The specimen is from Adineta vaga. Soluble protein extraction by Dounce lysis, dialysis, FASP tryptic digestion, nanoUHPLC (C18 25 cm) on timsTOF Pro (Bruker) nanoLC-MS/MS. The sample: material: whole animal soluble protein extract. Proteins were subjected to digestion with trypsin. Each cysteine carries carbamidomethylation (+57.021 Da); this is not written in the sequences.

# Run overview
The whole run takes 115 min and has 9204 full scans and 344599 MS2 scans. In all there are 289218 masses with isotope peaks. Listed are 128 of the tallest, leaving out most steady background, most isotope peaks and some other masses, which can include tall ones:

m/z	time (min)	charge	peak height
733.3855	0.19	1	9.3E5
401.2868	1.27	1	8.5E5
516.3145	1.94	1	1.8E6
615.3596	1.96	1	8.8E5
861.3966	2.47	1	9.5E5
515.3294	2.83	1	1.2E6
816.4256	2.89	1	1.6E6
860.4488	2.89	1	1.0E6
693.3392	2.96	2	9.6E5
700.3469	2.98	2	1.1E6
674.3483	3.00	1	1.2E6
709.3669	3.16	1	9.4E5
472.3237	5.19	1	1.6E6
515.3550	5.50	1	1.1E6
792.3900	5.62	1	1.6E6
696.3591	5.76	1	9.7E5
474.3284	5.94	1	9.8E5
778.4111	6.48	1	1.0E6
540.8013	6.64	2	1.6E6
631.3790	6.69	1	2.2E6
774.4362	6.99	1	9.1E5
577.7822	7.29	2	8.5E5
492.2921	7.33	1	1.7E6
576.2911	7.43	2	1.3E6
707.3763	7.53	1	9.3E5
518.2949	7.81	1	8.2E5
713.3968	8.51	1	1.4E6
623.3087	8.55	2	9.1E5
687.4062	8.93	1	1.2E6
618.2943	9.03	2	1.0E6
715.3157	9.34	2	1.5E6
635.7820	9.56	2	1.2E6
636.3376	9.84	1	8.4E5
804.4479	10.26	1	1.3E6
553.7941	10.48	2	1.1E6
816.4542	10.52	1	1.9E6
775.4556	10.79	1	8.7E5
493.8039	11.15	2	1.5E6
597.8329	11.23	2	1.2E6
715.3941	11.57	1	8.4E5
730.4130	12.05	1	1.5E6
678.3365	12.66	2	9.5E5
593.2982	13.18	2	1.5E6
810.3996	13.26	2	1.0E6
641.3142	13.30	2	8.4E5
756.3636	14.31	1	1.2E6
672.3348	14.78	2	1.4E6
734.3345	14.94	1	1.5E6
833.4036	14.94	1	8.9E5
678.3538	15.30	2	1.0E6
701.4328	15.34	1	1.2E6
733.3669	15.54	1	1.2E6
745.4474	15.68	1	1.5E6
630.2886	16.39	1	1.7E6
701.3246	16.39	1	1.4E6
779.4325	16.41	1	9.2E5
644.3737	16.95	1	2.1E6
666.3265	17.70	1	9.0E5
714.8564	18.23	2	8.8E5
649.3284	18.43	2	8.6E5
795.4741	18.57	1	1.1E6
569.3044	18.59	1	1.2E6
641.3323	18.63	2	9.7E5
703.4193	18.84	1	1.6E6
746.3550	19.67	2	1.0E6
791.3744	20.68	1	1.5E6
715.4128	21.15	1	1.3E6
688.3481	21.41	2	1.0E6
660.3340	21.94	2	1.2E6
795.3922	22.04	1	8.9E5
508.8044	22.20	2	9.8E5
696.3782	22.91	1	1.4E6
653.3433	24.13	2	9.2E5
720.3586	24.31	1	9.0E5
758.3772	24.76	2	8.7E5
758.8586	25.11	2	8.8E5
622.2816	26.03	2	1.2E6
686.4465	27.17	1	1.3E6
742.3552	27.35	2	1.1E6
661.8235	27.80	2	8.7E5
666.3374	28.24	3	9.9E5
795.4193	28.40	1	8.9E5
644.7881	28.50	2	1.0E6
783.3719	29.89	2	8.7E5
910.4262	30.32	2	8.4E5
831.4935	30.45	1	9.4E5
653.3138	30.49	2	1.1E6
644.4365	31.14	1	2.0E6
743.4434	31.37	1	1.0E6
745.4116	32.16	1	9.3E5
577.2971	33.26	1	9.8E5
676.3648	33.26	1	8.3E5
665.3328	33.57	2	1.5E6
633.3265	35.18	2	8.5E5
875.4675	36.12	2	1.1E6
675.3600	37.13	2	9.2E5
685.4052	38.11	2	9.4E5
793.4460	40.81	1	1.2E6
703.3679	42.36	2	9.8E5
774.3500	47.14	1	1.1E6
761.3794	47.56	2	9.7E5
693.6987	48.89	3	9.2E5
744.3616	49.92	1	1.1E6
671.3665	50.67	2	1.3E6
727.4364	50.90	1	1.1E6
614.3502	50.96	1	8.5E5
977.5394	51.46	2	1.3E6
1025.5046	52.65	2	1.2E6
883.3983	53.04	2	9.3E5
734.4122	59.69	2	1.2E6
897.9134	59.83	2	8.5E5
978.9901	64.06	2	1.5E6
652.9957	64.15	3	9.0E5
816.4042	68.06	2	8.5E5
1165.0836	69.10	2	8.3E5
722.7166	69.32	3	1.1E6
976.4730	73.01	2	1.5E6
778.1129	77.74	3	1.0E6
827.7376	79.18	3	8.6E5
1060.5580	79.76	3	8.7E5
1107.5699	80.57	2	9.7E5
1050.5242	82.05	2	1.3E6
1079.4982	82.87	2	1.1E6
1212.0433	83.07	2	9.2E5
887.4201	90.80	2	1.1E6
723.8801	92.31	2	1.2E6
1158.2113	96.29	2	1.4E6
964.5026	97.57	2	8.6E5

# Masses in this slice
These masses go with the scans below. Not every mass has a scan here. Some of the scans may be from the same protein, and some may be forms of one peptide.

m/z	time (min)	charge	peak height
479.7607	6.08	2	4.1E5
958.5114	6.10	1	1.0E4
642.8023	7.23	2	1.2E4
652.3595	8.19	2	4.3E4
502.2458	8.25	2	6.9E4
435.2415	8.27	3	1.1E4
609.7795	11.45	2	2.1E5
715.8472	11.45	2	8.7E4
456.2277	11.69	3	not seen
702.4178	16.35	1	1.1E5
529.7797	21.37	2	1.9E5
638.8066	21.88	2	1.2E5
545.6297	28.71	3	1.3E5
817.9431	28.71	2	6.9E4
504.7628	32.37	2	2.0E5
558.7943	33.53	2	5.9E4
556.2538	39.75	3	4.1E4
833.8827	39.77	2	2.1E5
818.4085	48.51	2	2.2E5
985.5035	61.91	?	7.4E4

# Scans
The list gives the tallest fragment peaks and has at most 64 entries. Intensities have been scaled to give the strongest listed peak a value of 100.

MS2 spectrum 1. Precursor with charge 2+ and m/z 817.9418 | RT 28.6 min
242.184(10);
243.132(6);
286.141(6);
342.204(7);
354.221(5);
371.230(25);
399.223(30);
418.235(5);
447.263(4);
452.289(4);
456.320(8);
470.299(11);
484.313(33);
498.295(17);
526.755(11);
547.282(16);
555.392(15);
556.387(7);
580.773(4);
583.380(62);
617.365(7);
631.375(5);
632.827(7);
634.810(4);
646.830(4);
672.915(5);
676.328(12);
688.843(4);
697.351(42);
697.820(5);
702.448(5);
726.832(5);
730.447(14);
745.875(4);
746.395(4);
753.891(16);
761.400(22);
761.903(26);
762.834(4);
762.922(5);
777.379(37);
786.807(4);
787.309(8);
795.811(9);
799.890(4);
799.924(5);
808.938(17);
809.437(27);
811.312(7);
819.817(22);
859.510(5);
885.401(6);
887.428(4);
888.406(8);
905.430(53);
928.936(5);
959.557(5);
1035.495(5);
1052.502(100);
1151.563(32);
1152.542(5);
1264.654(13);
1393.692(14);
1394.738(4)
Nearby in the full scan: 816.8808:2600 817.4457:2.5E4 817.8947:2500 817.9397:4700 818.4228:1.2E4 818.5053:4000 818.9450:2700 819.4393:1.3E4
Peptide matches:
1. LKELVFQTEEDRK, confident, 99%
Assigned peaks:
- 242.18: b2
- 243.13: internal EL
- 342.20: internal ELV
- 371.23: b3
- 418.24: y3
- 456.32: a4
- 470.30: internal KELV
- 484.31: b4
- 526.76: y8^2
- 547.28: y4
- 583.38: b5
- 632.83: y10^2
- 676.33: y5
- 688.84: y11-17^2
- 697.35: y11^2
- 730.45: b6
- 761.40: y12^2
- 761.90: y12^2 isotope
- 777.38: y6
- 808.94: precursor-18^2
- 809.44: precursor-17^2
- 887.43: y7-18
- 888.41: y7-17
- 905.43: y7
- 959.56: b8
- 1052.50: y8
- 1151.56: y9
- 1264.65: y10
- 1393.69: y11

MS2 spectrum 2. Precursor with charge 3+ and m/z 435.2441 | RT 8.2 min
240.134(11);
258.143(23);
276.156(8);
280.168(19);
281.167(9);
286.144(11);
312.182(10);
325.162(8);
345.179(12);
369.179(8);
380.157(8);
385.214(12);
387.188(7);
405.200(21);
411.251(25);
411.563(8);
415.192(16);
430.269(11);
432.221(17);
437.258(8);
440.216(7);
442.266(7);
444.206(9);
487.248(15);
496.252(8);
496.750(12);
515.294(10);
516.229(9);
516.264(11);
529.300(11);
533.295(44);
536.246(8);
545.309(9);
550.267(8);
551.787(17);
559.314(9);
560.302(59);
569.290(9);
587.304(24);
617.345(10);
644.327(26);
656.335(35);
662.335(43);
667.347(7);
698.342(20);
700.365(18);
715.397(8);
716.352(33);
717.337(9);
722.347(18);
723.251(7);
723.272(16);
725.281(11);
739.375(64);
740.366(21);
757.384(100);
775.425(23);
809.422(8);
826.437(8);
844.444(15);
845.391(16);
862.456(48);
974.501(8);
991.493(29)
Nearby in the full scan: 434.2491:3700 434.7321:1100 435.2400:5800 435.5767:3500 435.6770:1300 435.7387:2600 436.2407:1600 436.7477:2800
Peptide matches:
1. ALKESLEKEEK, confident, 99%
Assigned peaks:
- 258.14: y2-18
- 276.16: y2
- 345.18: internal KES
- 387.19: y3-18
- 405.20: y3
- 411.56: y10^3
- 442.27: b4
- 487.25: y8-18^2
- 496.25: y8^2
- 516.23: internal EKEE
- 516.26: y4-17
- 529.30: b5
- 533.30: y4
- 551.79: y9-17^2
- 560.30: y9^2
- 644.33: y5-18
- 662.34: y5
- 775.43: y6
- 844.44: y7-18
- 862.46: y7
- 991.49: y8

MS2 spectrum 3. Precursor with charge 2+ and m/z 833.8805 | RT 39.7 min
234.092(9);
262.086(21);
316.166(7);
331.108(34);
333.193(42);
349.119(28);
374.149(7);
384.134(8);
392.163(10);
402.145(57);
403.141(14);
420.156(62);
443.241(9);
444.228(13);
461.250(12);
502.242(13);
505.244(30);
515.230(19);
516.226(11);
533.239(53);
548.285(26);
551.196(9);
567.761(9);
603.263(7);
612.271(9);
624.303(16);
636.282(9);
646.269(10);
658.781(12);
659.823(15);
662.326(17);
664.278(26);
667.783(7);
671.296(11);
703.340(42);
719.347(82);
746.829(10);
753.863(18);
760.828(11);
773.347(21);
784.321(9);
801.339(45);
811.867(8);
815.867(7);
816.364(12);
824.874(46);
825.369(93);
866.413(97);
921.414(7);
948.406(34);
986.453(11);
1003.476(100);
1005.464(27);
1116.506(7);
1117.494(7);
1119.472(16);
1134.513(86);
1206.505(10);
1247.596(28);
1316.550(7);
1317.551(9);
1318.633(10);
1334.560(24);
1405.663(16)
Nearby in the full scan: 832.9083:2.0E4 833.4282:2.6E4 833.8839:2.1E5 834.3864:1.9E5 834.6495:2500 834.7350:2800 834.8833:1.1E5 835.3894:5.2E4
Peptide matches:
1. CTSAIMHFGNSQWK, confident, 99%
Assigned peaks:
- 234.09: a2
- 262.09: b2
- 316.17: y2-17
- 331.11: b3-18
- 333.19: y2
- 349.12: b3
- 392.16: b7-18^2
- 402.15: b4-18
- 420.16: b4
- 443.24: y3-18
- 444.23: y3-17
- 461.25: y3
- 502.24: y8^2
- 505.24: a5
- 515.23: b5-18
- 533.24: b5
- 548.29: y4
- 567.76: y9^2
- 624.30: y10^2
- 636.28: a6
- 646.27: b6-18
- 658.78: b12-18^2
- 659.82: y11^2
- 662.33: y5
- 664.28: b6
- 667.78: b12^2
- 703.34: y12^2
- 719.35: y6
- 753.86: y13^2
- 760.83: b13^2
- 773.35: a7
- 801.34: b7
- 824.87: precursor-18^2
- 825.37: precursor-17^2
- 866.41: y7
- 948.41: b8
- 986.45: y8-17
- 1003.48: y8
- 1116.51: y9-18
- 1117.49: y9-17
- 1119.47: b10
- 1134.51: y9
- 1206.51: b11
- 1247.60: y10
- 1316.55: b12-18
- 1317.55: b12-18 isotope
- 1318.63: y11
- 1334.56: b12
- 1405.66: y12

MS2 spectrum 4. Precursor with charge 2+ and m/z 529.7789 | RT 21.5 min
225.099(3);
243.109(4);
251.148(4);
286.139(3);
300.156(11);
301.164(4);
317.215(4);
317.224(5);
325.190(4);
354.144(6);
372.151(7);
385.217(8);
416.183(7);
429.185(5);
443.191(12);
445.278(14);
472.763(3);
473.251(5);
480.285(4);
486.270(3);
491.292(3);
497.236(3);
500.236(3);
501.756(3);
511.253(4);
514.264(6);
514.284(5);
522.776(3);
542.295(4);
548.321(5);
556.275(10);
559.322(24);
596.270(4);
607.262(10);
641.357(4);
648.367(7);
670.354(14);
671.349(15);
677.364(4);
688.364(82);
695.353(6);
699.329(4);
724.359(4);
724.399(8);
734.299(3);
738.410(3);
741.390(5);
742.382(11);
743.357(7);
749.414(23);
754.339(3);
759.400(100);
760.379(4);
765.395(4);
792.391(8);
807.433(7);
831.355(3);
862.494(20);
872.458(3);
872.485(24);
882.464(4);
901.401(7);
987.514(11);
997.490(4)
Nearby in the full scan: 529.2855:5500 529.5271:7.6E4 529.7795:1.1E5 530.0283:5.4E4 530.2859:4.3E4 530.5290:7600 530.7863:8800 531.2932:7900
Peptide matches:
1. ADLAENQLGK, tentative, 50%
2. ADIAENQLGK, tentative, 50%
Mass alone cannot separate the I and L versions.
Assigned peaks for the leading candidate:
- 243.11: internal NQ
- 300.16: b3
- 317.22: y3
- 354.14: internal ENQ-18
- 372.15: internal ENQ
- 443.19: internal AENQ
- 445.28: y4
- 500.24: b5
- 542.30: y5-17
- 559.32: y5
- 596.27: b6-18
- 670.35: y6-18
- 688.36: y6
- 741.39: y7-18
- 742.38: y7-17
- 759.40: y7
- 872.49: y8
- 987.51: y9

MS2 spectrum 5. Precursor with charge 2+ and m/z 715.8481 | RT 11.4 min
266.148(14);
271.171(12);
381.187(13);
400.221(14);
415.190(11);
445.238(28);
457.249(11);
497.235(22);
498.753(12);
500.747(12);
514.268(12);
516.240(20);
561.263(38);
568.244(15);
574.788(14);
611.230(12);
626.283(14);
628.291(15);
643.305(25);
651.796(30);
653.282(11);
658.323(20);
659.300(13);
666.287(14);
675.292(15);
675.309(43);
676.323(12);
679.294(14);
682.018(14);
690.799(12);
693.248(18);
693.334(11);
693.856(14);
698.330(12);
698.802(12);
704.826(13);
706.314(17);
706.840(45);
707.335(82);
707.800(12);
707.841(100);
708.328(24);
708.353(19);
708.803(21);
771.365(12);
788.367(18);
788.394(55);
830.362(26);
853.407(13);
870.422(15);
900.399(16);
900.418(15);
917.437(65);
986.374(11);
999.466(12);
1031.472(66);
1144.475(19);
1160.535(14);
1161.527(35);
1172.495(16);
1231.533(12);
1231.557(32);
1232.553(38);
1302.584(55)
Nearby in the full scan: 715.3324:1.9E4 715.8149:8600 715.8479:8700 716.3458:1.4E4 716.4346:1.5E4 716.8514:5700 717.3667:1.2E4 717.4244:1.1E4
Peptide matches:
1. KAAENELNEAADR, confident, 99%
Assigned peaks:
- 400.22: b4
- 415.19: y4-17
- 497.24: b5-17
- 514.27: b5
- 516.24: y9^2
- 561.26: y5
- 626.28: b6-17
- 643.31: b6
- 651.80: y12^2
- 675.31: y6
- 706.84: precursor-18^2
- 707.34: precursor-17^2
- 707.84: precursor-17^2 isotope
- 771.37: y7-17
- 788.39: y7
- 853.41: b8-17
- 870.42: b8
- 900.40: y8-17
- 917.44: y8
- 999.47: b9
- 1031.47: y9
- 1160.54: y10
- 1231.56: y11
- 1232.55: y11 isotope
- 1302.58: y12

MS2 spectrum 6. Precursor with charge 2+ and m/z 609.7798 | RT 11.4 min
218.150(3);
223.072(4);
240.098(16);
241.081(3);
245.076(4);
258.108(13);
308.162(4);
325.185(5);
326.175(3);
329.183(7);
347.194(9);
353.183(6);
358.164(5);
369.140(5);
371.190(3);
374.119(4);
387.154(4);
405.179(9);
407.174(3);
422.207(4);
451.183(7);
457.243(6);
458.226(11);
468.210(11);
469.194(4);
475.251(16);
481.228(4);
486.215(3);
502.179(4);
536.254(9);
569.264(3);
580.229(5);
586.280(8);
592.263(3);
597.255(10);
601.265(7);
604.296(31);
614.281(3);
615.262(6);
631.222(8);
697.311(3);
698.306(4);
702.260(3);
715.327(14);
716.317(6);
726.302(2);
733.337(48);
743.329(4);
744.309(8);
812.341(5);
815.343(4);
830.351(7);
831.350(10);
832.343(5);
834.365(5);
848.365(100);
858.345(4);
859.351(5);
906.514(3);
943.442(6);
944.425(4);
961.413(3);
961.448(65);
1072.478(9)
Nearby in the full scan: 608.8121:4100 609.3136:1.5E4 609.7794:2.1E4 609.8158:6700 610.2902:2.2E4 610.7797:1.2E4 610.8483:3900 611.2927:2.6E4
Peptide matches:
1. EQLDEEQEAK, confident, 99%
Assigned peaks:
- 218.15: y2
- 240.10: b2-18
- 241.08: b2-17
- 245.08: internal DE
- 258.11: b2
- 329.18: y3-18
- 347.19: y3
- 353.18: b3-18
- 358.16: y6-18^2
- 369.14: internal EEQ-18
- 371.19: b3
- 374.12: internal DEE
- 387.15: internal EEQ
- 457.24: y4-18
- 458.23: y4-17
- 468.21: b4-18
- 469.19: b4-17
- 475.25: y4
- 481.23: y8^2
- 486.22: b4
- 502.18: internal DEEQ
- 536.25: y9-18^2
- 586.28: y5-18
- 597.26: b5-18
- 601.27: precursor-17^2
- 604.30: y5
- 615.26: b5
- 715.33: y6-18
- 716.32: y6-17
- 726.30: b6-18
- 733.34: y6
- 744.31: b6
- 830.35: y7-18
- 848.37: y7
- 943.44: y8-18
- 944.43: y8-17
- 961.45: y8
- 1072.48: y9-17

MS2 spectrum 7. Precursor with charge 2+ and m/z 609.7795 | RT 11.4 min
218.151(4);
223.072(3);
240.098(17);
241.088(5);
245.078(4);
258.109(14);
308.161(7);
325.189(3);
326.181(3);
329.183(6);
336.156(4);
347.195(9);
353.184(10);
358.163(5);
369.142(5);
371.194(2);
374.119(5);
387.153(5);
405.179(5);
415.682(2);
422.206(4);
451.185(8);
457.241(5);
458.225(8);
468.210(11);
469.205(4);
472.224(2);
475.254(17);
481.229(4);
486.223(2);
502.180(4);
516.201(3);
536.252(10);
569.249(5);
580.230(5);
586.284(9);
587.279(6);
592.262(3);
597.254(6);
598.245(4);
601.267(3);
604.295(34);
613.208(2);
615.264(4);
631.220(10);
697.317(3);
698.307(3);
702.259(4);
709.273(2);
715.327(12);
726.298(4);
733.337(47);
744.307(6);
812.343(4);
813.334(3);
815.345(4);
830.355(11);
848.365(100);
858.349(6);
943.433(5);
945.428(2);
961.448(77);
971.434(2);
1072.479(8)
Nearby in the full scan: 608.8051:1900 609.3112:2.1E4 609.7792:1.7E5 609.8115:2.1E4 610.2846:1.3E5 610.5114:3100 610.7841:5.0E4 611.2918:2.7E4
Same precursor as scan 6 and at about the same time. Recurring here: scan 6's y2, y3, y4, y5, y6, y7, y8 and y8^2.
Peptide matches:
1. EQLDEEQEAK, confident, 99%
Assigned peaks:
- 218.15: y2
- 240.10: b2-18
- 245.08: internal DE
- 258.11: b2
- 329.18: y3-18
- 347.20: y3
- 353.18: b3-18
- 358.16: internal LDE
- 369.14: internal EEQ-18
- 371.19: b3
- 374.12: internal DEE
- 387.15: internal EEQ
- 415.68: y7-18^2
- 457.24: y4-18
- 458.23: y4-17
- 468.21: b4-18
- 472.22: y8-18^2
- 475.25: y4
- 481.23: y8^2
- 486.22: b4
- 502.18: internal DEEQ
- 536.25: y9-18^2
- 586.28: y5-18
- 597.25: b5-18
- 601.27: precursor-17^2
- 604.30: y5
- 615.26: b5
- 715.33: y6-18
- 726.30: b6-18
- 733.34: y6
- 744.31: b6
- 830.36: y7-18
- 848.37: y7
- 943.43: y8-18
- 961.45: y8
- 1072.48: y9-17

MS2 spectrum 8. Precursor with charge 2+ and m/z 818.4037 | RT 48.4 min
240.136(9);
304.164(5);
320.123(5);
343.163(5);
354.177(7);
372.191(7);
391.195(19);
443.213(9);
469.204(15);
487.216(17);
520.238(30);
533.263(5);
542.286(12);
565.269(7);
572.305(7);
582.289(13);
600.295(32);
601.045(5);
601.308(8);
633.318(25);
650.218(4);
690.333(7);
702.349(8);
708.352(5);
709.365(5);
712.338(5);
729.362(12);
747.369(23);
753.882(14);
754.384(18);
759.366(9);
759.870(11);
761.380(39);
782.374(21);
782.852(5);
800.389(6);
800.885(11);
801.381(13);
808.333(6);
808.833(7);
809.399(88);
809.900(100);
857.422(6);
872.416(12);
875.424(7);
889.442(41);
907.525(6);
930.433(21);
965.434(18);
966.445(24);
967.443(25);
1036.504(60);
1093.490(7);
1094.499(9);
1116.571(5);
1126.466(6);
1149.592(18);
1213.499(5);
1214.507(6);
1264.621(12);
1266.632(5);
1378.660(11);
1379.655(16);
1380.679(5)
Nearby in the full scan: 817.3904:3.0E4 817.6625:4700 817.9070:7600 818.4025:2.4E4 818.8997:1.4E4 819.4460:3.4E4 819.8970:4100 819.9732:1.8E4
Peptide matches:
1. EKNDLFQQLESER, tentative, 50%
2. EKNDIFQQLESER, tentative, 50%
Mass alone cannot separate the I and L versions.
Assigned peaks for the leading candidate:
- 240.14: b2-18
- 304.16: y2
- 343.16: internal NDL
- 354.18: b3-18
- 372.19: b3
- 391.20: y3
- 469.20: b4-18
- 487.22: b4
- 520.24: y4
- 572.31: a5
- 582.29: b5-18
- 600.30: b5
- 633.32: y5
- 729.36: b6-18
- 747.37: b6
- 753.88: y12^2
- 754.38: y12^2 isotope
- 761.38: y6
- 809.40: precursor-18^2
- 809.90: precursor-18^2 isotope
- 857.42: b7-18
- 872.42: y7-17
- 875.42: b7
- 889.44: y7
- 1036.50: y8
- 1116.57: b9
- 1149.59: y9
- 1264.62: y10
- 1378.66: y11
- 1379.66: y11 isotope

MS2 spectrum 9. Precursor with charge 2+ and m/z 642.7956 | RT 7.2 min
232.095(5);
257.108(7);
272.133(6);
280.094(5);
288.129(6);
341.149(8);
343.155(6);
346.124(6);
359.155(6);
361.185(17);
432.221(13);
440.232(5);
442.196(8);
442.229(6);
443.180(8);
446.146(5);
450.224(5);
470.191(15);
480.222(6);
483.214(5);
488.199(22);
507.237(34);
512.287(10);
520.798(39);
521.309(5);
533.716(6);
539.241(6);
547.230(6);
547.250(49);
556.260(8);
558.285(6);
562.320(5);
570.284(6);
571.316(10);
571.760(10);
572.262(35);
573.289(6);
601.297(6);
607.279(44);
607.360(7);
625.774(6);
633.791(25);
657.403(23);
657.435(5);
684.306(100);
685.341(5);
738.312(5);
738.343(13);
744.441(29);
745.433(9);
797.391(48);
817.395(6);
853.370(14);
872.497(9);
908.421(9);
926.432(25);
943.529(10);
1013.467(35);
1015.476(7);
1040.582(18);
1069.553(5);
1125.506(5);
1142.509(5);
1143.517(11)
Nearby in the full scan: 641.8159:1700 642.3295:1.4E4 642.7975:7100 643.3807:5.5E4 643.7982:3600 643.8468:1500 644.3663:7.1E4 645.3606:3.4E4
Peptide matches:
1. AAESELHDAADR, confident, 99%
Assigned peaks:
- 272.13: y2-18
- 341.15: b4-18
- 346.12: internal ESE
- 359.16: b4
- 361.19: y3
- 432.22: y4
- 470.19: b5-18
- 488.20: b5
- 507.24: y9^2
- 547.25: y5
- 571.76: y10^2
- 607.28: y11^2
- 633.79: precursor-18^2
- 684.31: y6
- 738.34: b7
- 797.39: y7
- 853.37: b8
- 908.42: y8-18
- 926.43: y8
- 1013.47: y9
- 1142.51: y10

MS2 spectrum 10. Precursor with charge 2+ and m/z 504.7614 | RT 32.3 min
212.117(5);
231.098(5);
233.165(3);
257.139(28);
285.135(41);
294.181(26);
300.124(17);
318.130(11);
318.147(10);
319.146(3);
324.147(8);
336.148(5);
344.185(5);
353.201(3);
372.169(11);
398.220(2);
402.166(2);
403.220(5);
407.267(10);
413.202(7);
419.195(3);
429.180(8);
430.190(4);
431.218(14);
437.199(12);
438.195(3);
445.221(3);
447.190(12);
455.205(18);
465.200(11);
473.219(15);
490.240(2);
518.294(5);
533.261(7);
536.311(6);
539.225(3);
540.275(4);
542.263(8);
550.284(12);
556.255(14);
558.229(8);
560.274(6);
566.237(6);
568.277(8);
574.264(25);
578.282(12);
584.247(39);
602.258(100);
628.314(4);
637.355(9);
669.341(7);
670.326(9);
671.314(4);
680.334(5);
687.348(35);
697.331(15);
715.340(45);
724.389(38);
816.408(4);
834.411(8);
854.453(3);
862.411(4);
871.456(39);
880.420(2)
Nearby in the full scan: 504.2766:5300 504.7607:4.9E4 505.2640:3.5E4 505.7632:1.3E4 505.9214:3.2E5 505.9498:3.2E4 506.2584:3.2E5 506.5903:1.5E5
Peptide matches:
1. HFSTELFK, confident, 99%
Assigned peaks:
- 231.10: internal TE
- 257.14: a2
- 285.14: b2
- 294.18: y2
- 318.13: internal STE
- 344.19: internal TEL
- 372.17: b3
- 407.27: y3
- 445.22: a4
- 455.21: b4-18
- 465.20: internal FSTE
- 473.22: b4
- 518.29: y4-18
- 536.31: y4
- 574.26: a5
- 584.25: b5-18
- 602.26: b5
- 637.36: y5
- 687.35: a6
- 697.33: b6-18
- 715.34: b6
- 724.39: y6
- 834.41: a7
- 862.41: b7
- 871.46: y7

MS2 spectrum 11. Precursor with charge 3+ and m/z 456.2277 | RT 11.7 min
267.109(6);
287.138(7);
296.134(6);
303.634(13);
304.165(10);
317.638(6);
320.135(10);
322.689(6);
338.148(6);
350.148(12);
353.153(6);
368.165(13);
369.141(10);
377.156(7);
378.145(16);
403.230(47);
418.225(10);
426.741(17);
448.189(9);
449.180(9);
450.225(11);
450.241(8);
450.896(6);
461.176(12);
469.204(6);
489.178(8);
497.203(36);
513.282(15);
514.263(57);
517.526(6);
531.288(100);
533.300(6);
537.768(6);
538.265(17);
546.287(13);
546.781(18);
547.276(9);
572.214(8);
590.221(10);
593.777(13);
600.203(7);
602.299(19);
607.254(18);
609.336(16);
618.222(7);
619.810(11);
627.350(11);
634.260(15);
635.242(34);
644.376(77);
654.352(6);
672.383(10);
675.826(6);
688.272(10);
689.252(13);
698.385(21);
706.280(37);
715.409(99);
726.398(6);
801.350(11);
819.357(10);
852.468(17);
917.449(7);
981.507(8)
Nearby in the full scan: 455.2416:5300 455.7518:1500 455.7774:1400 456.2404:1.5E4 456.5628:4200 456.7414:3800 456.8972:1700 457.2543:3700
Peptide matches:
1. QEQEHALQVER, confident, 99%
Assigned peaks:
- 267.11: internal EH
- 287.14: y2-17
- 304.17: y2
- 317.64: b5-18^2
- 320.14: internal EHA-18
- 322.69: y5^2
- 338.15: internal EHA
- 353.15: b6-18^2
- 369.14: b3-17
- 403.23: y3
- 418.23: y7-17^2
- 426.74: y7^2
- 450.23: precursor-18^3
- 497.20: b4-18
- 513.28: y4-18
- 514.26: y4-17
- 531.29: y4
- 546.29: y9-18^2
- 546.78: y9-17^2
- 619.81: y10^2
- 627.35: y5-17
- 634.26: b5-18
- 635.24: b5-17
- 644.38: y5
- 698.39: y6-17
- 706.28: b6-17
- 715.41: y6
- 819.36: b7-17
- 852.47: y7
- 981.51: y8

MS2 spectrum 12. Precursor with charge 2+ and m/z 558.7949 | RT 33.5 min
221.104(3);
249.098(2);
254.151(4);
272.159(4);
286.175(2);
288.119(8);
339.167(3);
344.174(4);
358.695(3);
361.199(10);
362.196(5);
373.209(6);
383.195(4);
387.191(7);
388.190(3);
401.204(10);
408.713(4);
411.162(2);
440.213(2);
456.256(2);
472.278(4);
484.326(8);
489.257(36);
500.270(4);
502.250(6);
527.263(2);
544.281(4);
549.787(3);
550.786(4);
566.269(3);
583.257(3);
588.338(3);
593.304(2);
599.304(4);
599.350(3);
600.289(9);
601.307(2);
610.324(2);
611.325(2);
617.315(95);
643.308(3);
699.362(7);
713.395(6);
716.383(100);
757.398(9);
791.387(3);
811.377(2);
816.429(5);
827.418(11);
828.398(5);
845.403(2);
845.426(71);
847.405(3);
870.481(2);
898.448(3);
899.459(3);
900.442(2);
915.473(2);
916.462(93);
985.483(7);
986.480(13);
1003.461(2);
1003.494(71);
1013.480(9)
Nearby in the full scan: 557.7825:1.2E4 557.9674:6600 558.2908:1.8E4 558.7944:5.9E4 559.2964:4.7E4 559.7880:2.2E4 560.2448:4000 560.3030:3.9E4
Peptide matches:
1. LSAEVQQWR, confident, 99%
Assigned peaks:
- 254.15: b3-18
- 272.16: b3
- 288.12: internal SAE
- 344.17: y2-17
- 358.70: y5^2
- 361.20: y2
- 373.21: a4
- 383.20: b4-18
- 401.20: b4
- 472.28: a5
- 489.26: y3
- 500.27: b5
- 502.25: y8^2
- 549.79: precursor-18^2
- 599.30: y4-18
- 600.29: y4-17
- 610.32: b6-18
- 617.32: y4
- 699.36: y5-17
- 716.38: y5
- 827.42: y6-18
- 828.40: y6-17
- 845.43: y6
- 898.45: y7-18
- 899.46: y7-18 isotope
- 916.46: y7
- 985.48: y8-18
- 1003.49: y8

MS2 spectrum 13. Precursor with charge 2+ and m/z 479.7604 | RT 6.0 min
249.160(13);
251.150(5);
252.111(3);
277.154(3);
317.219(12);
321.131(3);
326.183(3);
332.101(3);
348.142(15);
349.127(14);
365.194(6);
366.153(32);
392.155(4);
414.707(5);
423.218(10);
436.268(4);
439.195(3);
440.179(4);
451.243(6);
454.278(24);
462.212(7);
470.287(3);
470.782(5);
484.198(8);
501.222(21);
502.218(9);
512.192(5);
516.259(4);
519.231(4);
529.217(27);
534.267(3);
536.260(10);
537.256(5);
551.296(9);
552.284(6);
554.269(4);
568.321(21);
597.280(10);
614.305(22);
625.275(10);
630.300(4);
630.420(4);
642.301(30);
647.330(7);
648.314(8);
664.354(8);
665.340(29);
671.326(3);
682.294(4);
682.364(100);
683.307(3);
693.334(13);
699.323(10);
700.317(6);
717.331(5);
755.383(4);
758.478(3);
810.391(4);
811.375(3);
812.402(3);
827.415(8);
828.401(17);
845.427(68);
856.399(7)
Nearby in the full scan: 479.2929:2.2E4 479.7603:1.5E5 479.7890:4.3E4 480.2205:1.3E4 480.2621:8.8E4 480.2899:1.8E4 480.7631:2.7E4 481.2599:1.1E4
Peptide matches:
1. LYNNHLGK, confident, 99%
Assigned peaks:
- 249.16: a2
- 251.15: internal HL
- 252.11: internal NH
- 277.15: b2
- 317.22: y3
- 365.19: internal NHL
- 366.15: internal NNH
- 392.16: internal YNN
- 414.71: y7-17^2
- 423.22: y7^2
- 436.27: y4-18
- 454.28: y4
- 529.22: internal YNNH
- 551.30: y5-17
- 568.32: y5
- 614.31: a5
- 625.28: b5-17
- 642.30: b5
- 665.34: y6-17
- 682.36: y6
- 755.38: b6
- 812.40: b7
- 828.40: y7-17
- 845.43: y7

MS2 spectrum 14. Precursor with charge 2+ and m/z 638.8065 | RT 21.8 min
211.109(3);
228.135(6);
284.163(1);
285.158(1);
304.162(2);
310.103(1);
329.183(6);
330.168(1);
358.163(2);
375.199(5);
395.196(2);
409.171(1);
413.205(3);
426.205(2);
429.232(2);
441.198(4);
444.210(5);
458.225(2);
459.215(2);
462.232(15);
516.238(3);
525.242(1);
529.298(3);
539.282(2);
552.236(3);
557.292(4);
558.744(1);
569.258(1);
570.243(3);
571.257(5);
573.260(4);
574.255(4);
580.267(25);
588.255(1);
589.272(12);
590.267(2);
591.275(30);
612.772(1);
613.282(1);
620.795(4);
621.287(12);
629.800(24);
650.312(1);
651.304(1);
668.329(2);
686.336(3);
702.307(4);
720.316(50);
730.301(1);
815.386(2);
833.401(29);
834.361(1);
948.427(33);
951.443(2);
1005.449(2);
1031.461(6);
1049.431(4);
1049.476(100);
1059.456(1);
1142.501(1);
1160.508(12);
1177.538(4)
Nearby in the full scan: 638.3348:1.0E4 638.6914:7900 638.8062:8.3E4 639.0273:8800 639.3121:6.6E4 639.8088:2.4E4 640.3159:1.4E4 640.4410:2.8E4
Peptide matches:
1. VQTDLEESAER, confident, 99%
Assigned peaks:
- 211.11: b2-17
- 228.14: b2
- 304.16: y2
- 329.18: b3
- 330.17: internal TDL
- 358.16: internal DLE
- 375.20: y3
- 444.21: b4
- 458.23: internal QTDL
- 462.23: y4
- 516.24: y9-18^2
- 525.24: y9^2
- 529.30: a5
- 539.28: b5-18
- 557.29: b5
- 573.26: y5-18
- 580.27: y10-18^2
- 589.27: y10^2
- 591.28: y5
- 629.80: precursor-18^2
- 668.33: b6-18
- 686.34: b6
- 702.31: y6-18
- 720.32: y6
- 815.39: b7
- 833.40: y7
- 948.43: y8
- 1031.46: y9-18
- 1049.48: y9
- 1160.51: y10-17
- 1177.54: y10

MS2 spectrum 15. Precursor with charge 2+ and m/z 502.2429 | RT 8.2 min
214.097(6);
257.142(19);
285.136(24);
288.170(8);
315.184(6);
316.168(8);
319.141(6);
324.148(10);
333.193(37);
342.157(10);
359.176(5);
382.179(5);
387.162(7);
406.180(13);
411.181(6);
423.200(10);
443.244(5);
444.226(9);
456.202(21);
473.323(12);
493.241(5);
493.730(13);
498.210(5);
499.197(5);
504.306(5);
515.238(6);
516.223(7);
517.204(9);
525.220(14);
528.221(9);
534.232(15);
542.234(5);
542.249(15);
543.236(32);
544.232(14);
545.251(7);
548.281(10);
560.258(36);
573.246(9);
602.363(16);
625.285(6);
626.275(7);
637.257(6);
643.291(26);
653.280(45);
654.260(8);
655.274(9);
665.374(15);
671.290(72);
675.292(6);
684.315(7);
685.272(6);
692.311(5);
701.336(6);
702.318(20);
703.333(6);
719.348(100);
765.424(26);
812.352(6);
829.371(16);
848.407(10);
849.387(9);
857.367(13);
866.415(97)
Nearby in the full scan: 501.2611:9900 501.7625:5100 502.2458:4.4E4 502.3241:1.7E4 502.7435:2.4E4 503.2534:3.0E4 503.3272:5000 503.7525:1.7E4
Compared with scan 3, the neutral mass is about 663.28 Da lighter. Shared peaks include that scan's y2, y4, y6 and y7. Shifted by that mass: that scan's b8 to 285.14 (b2 here), b10 to 456.20 (b4 here), b11 to 543.24 (b5 here), b12 to 671.29 (b6 here).
Peptide matches:
1. HFGNSQWK, confident, 99%
Assigned peaks:
- 257.14: a2
- 285.14: b2
- 315.18: y2-18
- 316.17: y2-17
- 319.14: internal FGN
- 324.15: b3-18
- 333.19: y2
- 342.16: b3
- 387.16: internal GNSQ
- 443.24: y3-18
- 444.23: y3-17
- 456.20: b4
- 493.24: precursor-18^2
- 493.73: precursor-17^2
- 515.24: a5
- 516.22: internal NSQW
- 525.22: b5-18
- 543.24: b5
- 548.28: y4
- 653.28: b6-18
- 654.26: b6-17
- 671.29: b6
- 701.34: y6-18
- 702.32: y6-17
- 719.35: y6
- 829.37: a7
- 848.41: y7-18
- 849.39: y7-17
- 857.37: b7
- 866.42: y7

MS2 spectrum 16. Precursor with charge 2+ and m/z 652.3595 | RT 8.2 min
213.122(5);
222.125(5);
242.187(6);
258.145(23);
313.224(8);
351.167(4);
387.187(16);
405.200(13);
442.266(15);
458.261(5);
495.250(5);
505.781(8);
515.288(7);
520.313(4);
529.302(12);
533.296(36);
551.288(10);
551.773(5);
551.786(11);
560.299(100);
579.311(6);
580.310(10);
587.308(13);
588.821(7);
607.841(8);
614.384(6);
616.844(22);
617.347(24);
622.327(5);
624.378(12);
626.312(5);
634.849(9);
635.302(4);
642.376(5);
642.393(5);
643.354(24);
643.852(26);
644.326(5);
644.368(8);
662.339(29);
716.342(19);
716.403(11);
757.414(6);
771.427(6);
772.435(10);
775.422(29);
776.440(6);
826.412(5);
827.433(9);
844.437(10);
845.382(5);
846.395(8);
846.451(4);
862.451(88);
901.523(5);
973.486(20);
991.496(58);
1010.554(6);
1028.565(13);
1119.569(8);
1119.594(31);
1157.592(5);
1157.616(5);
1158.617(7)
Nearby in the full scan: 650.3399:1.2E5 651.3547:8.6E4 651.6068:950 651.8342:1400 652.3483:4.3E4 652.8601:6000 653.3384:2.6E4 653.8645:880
The same neutral mass as scan 2, at another charge and at about the same time. Shared peaks include scan 2's b5, y3, y4, y5, y6, y7, y8 and y9^2.
Peptide matches:
1. ALKESLEKEEK, confident, 99%
Assigned peaks:
- 242.19: internal LK
- 258.15: y2-18
- 313.22: b3
- 387.19: y3-18
- 405.20: y3
- 442.27: b4
- 458.26: internal LKES
- 505.78: b9-18^2
- 515.29: y4-18
- 529.30: b5
- 533.30: y4
- 551.29: y9-18^2
- 551.79: y9-17^2
- 560.30: y9^2
- 579.31: b10^2
- 607.84: y10-18^2
- 616.84: y10^2
- 617.35: y10^2 isotope
- 624.38: b6-18
- 642.38: b6
- 643.35: precursor-18^2
- 643.85: precursor-17^2
- 644.33: y5-18
- 662.34: y5
- 757.41: y6-18
- 771.43: b7
- 775.42: y6
- 844.44: y7-18
- 862.45: y7
- 973.49: y8-18
- 991.50: y8
- 1010.55: b9-18
- 1028.57: b9
- 1119.59: y9
- 1157.62: b10
- 1158.62: b10 isotope

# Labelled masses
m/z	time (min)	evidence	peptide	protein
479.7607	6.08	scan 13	LYNNHLGK	a variant or close relative of Myosin heavy chain (A0A814KYG7)
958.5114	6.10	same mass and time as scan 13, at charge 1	LYNNHLGK	a variant or close relative of Myosin heavy chain (A0A814KYG7)
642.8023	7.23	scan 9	AAESELHDAADR	a variant or close relative of Myosin heavy chain (A0A814KYG7)
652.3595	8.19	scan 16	ALKESLEKEEK	a variant or close relative of Myosin heavy chain (A0A814KYG7)
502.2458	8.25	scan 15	HFGNSQWK	a variant or close relative of Myosin heavy chain (A0A814KYG7)
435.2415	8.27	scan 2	ALKESLEKEEK	a variant or close relative of Myosin heavy chain (A0A814KYG7)
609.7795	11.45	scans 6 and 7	EQLDEEQEAK	a variant or close relative of Myosin heavy chain (A0A814KYG7)
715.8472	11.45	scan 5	KAAENELNEAADR	a variant or close relative of Myosin heavy chain (A0A814KYG7)
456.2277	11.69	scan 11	QEQEHALQVER	a variant or close relative of Myosin heavy chain (A0A814KYG7)
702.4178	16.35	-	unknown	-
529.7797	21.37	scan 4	ADLAENQLGK (I or L uncertain)	a variant or close relative of Myosin heavy chain (A0A814KYG7)
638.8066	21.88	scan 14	VQTDLEESAER	a variant or close relative of Myosin heavy chain (A0A814KYG7)
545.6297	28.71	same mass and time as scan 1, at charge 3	LKELVFQTEEDRK	a variant or close relative of Myosin heavy chain (A0A814KYG7)
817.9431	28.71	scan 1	LKELVFQTEEDRK	a variant or close relative of Myosin heavy chain (A0A814KYG7)
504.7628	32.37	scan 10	HFSTELFK	a variant or close relative of Myosin heavy chain (A0A814KYG7)
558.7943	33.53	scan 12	LSAEVQQWR	a variant or close relative of Myosin heavy chain (A0A814KYG7)
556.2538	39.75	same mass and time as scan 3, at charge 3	CTSAIMHFGNSQWK	a variant or close relative of Myosin heavy chain (A0A814KYG7)
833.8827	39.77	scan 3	CTSAIMHFGNSQWK	a variant or close relative of Myosin heavy chain (A0A814KYG7)
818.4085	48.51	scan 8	EKNDLFQQLESER (I or L uncertain)	a variant or close relative of Myosin heavy chain (A0A814KYG7)
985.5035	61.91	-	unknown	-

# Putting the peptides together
- Scans 1, 2, 3, 4, 5, 6, 7, 8, 9, 10, 11, 12, 13, 14, 15 and 16: 14 peptides of Myosin heavy chain (EDS130_LOCUS17796, A0A814KYG7, Adineta ricciae) or of its close relatives.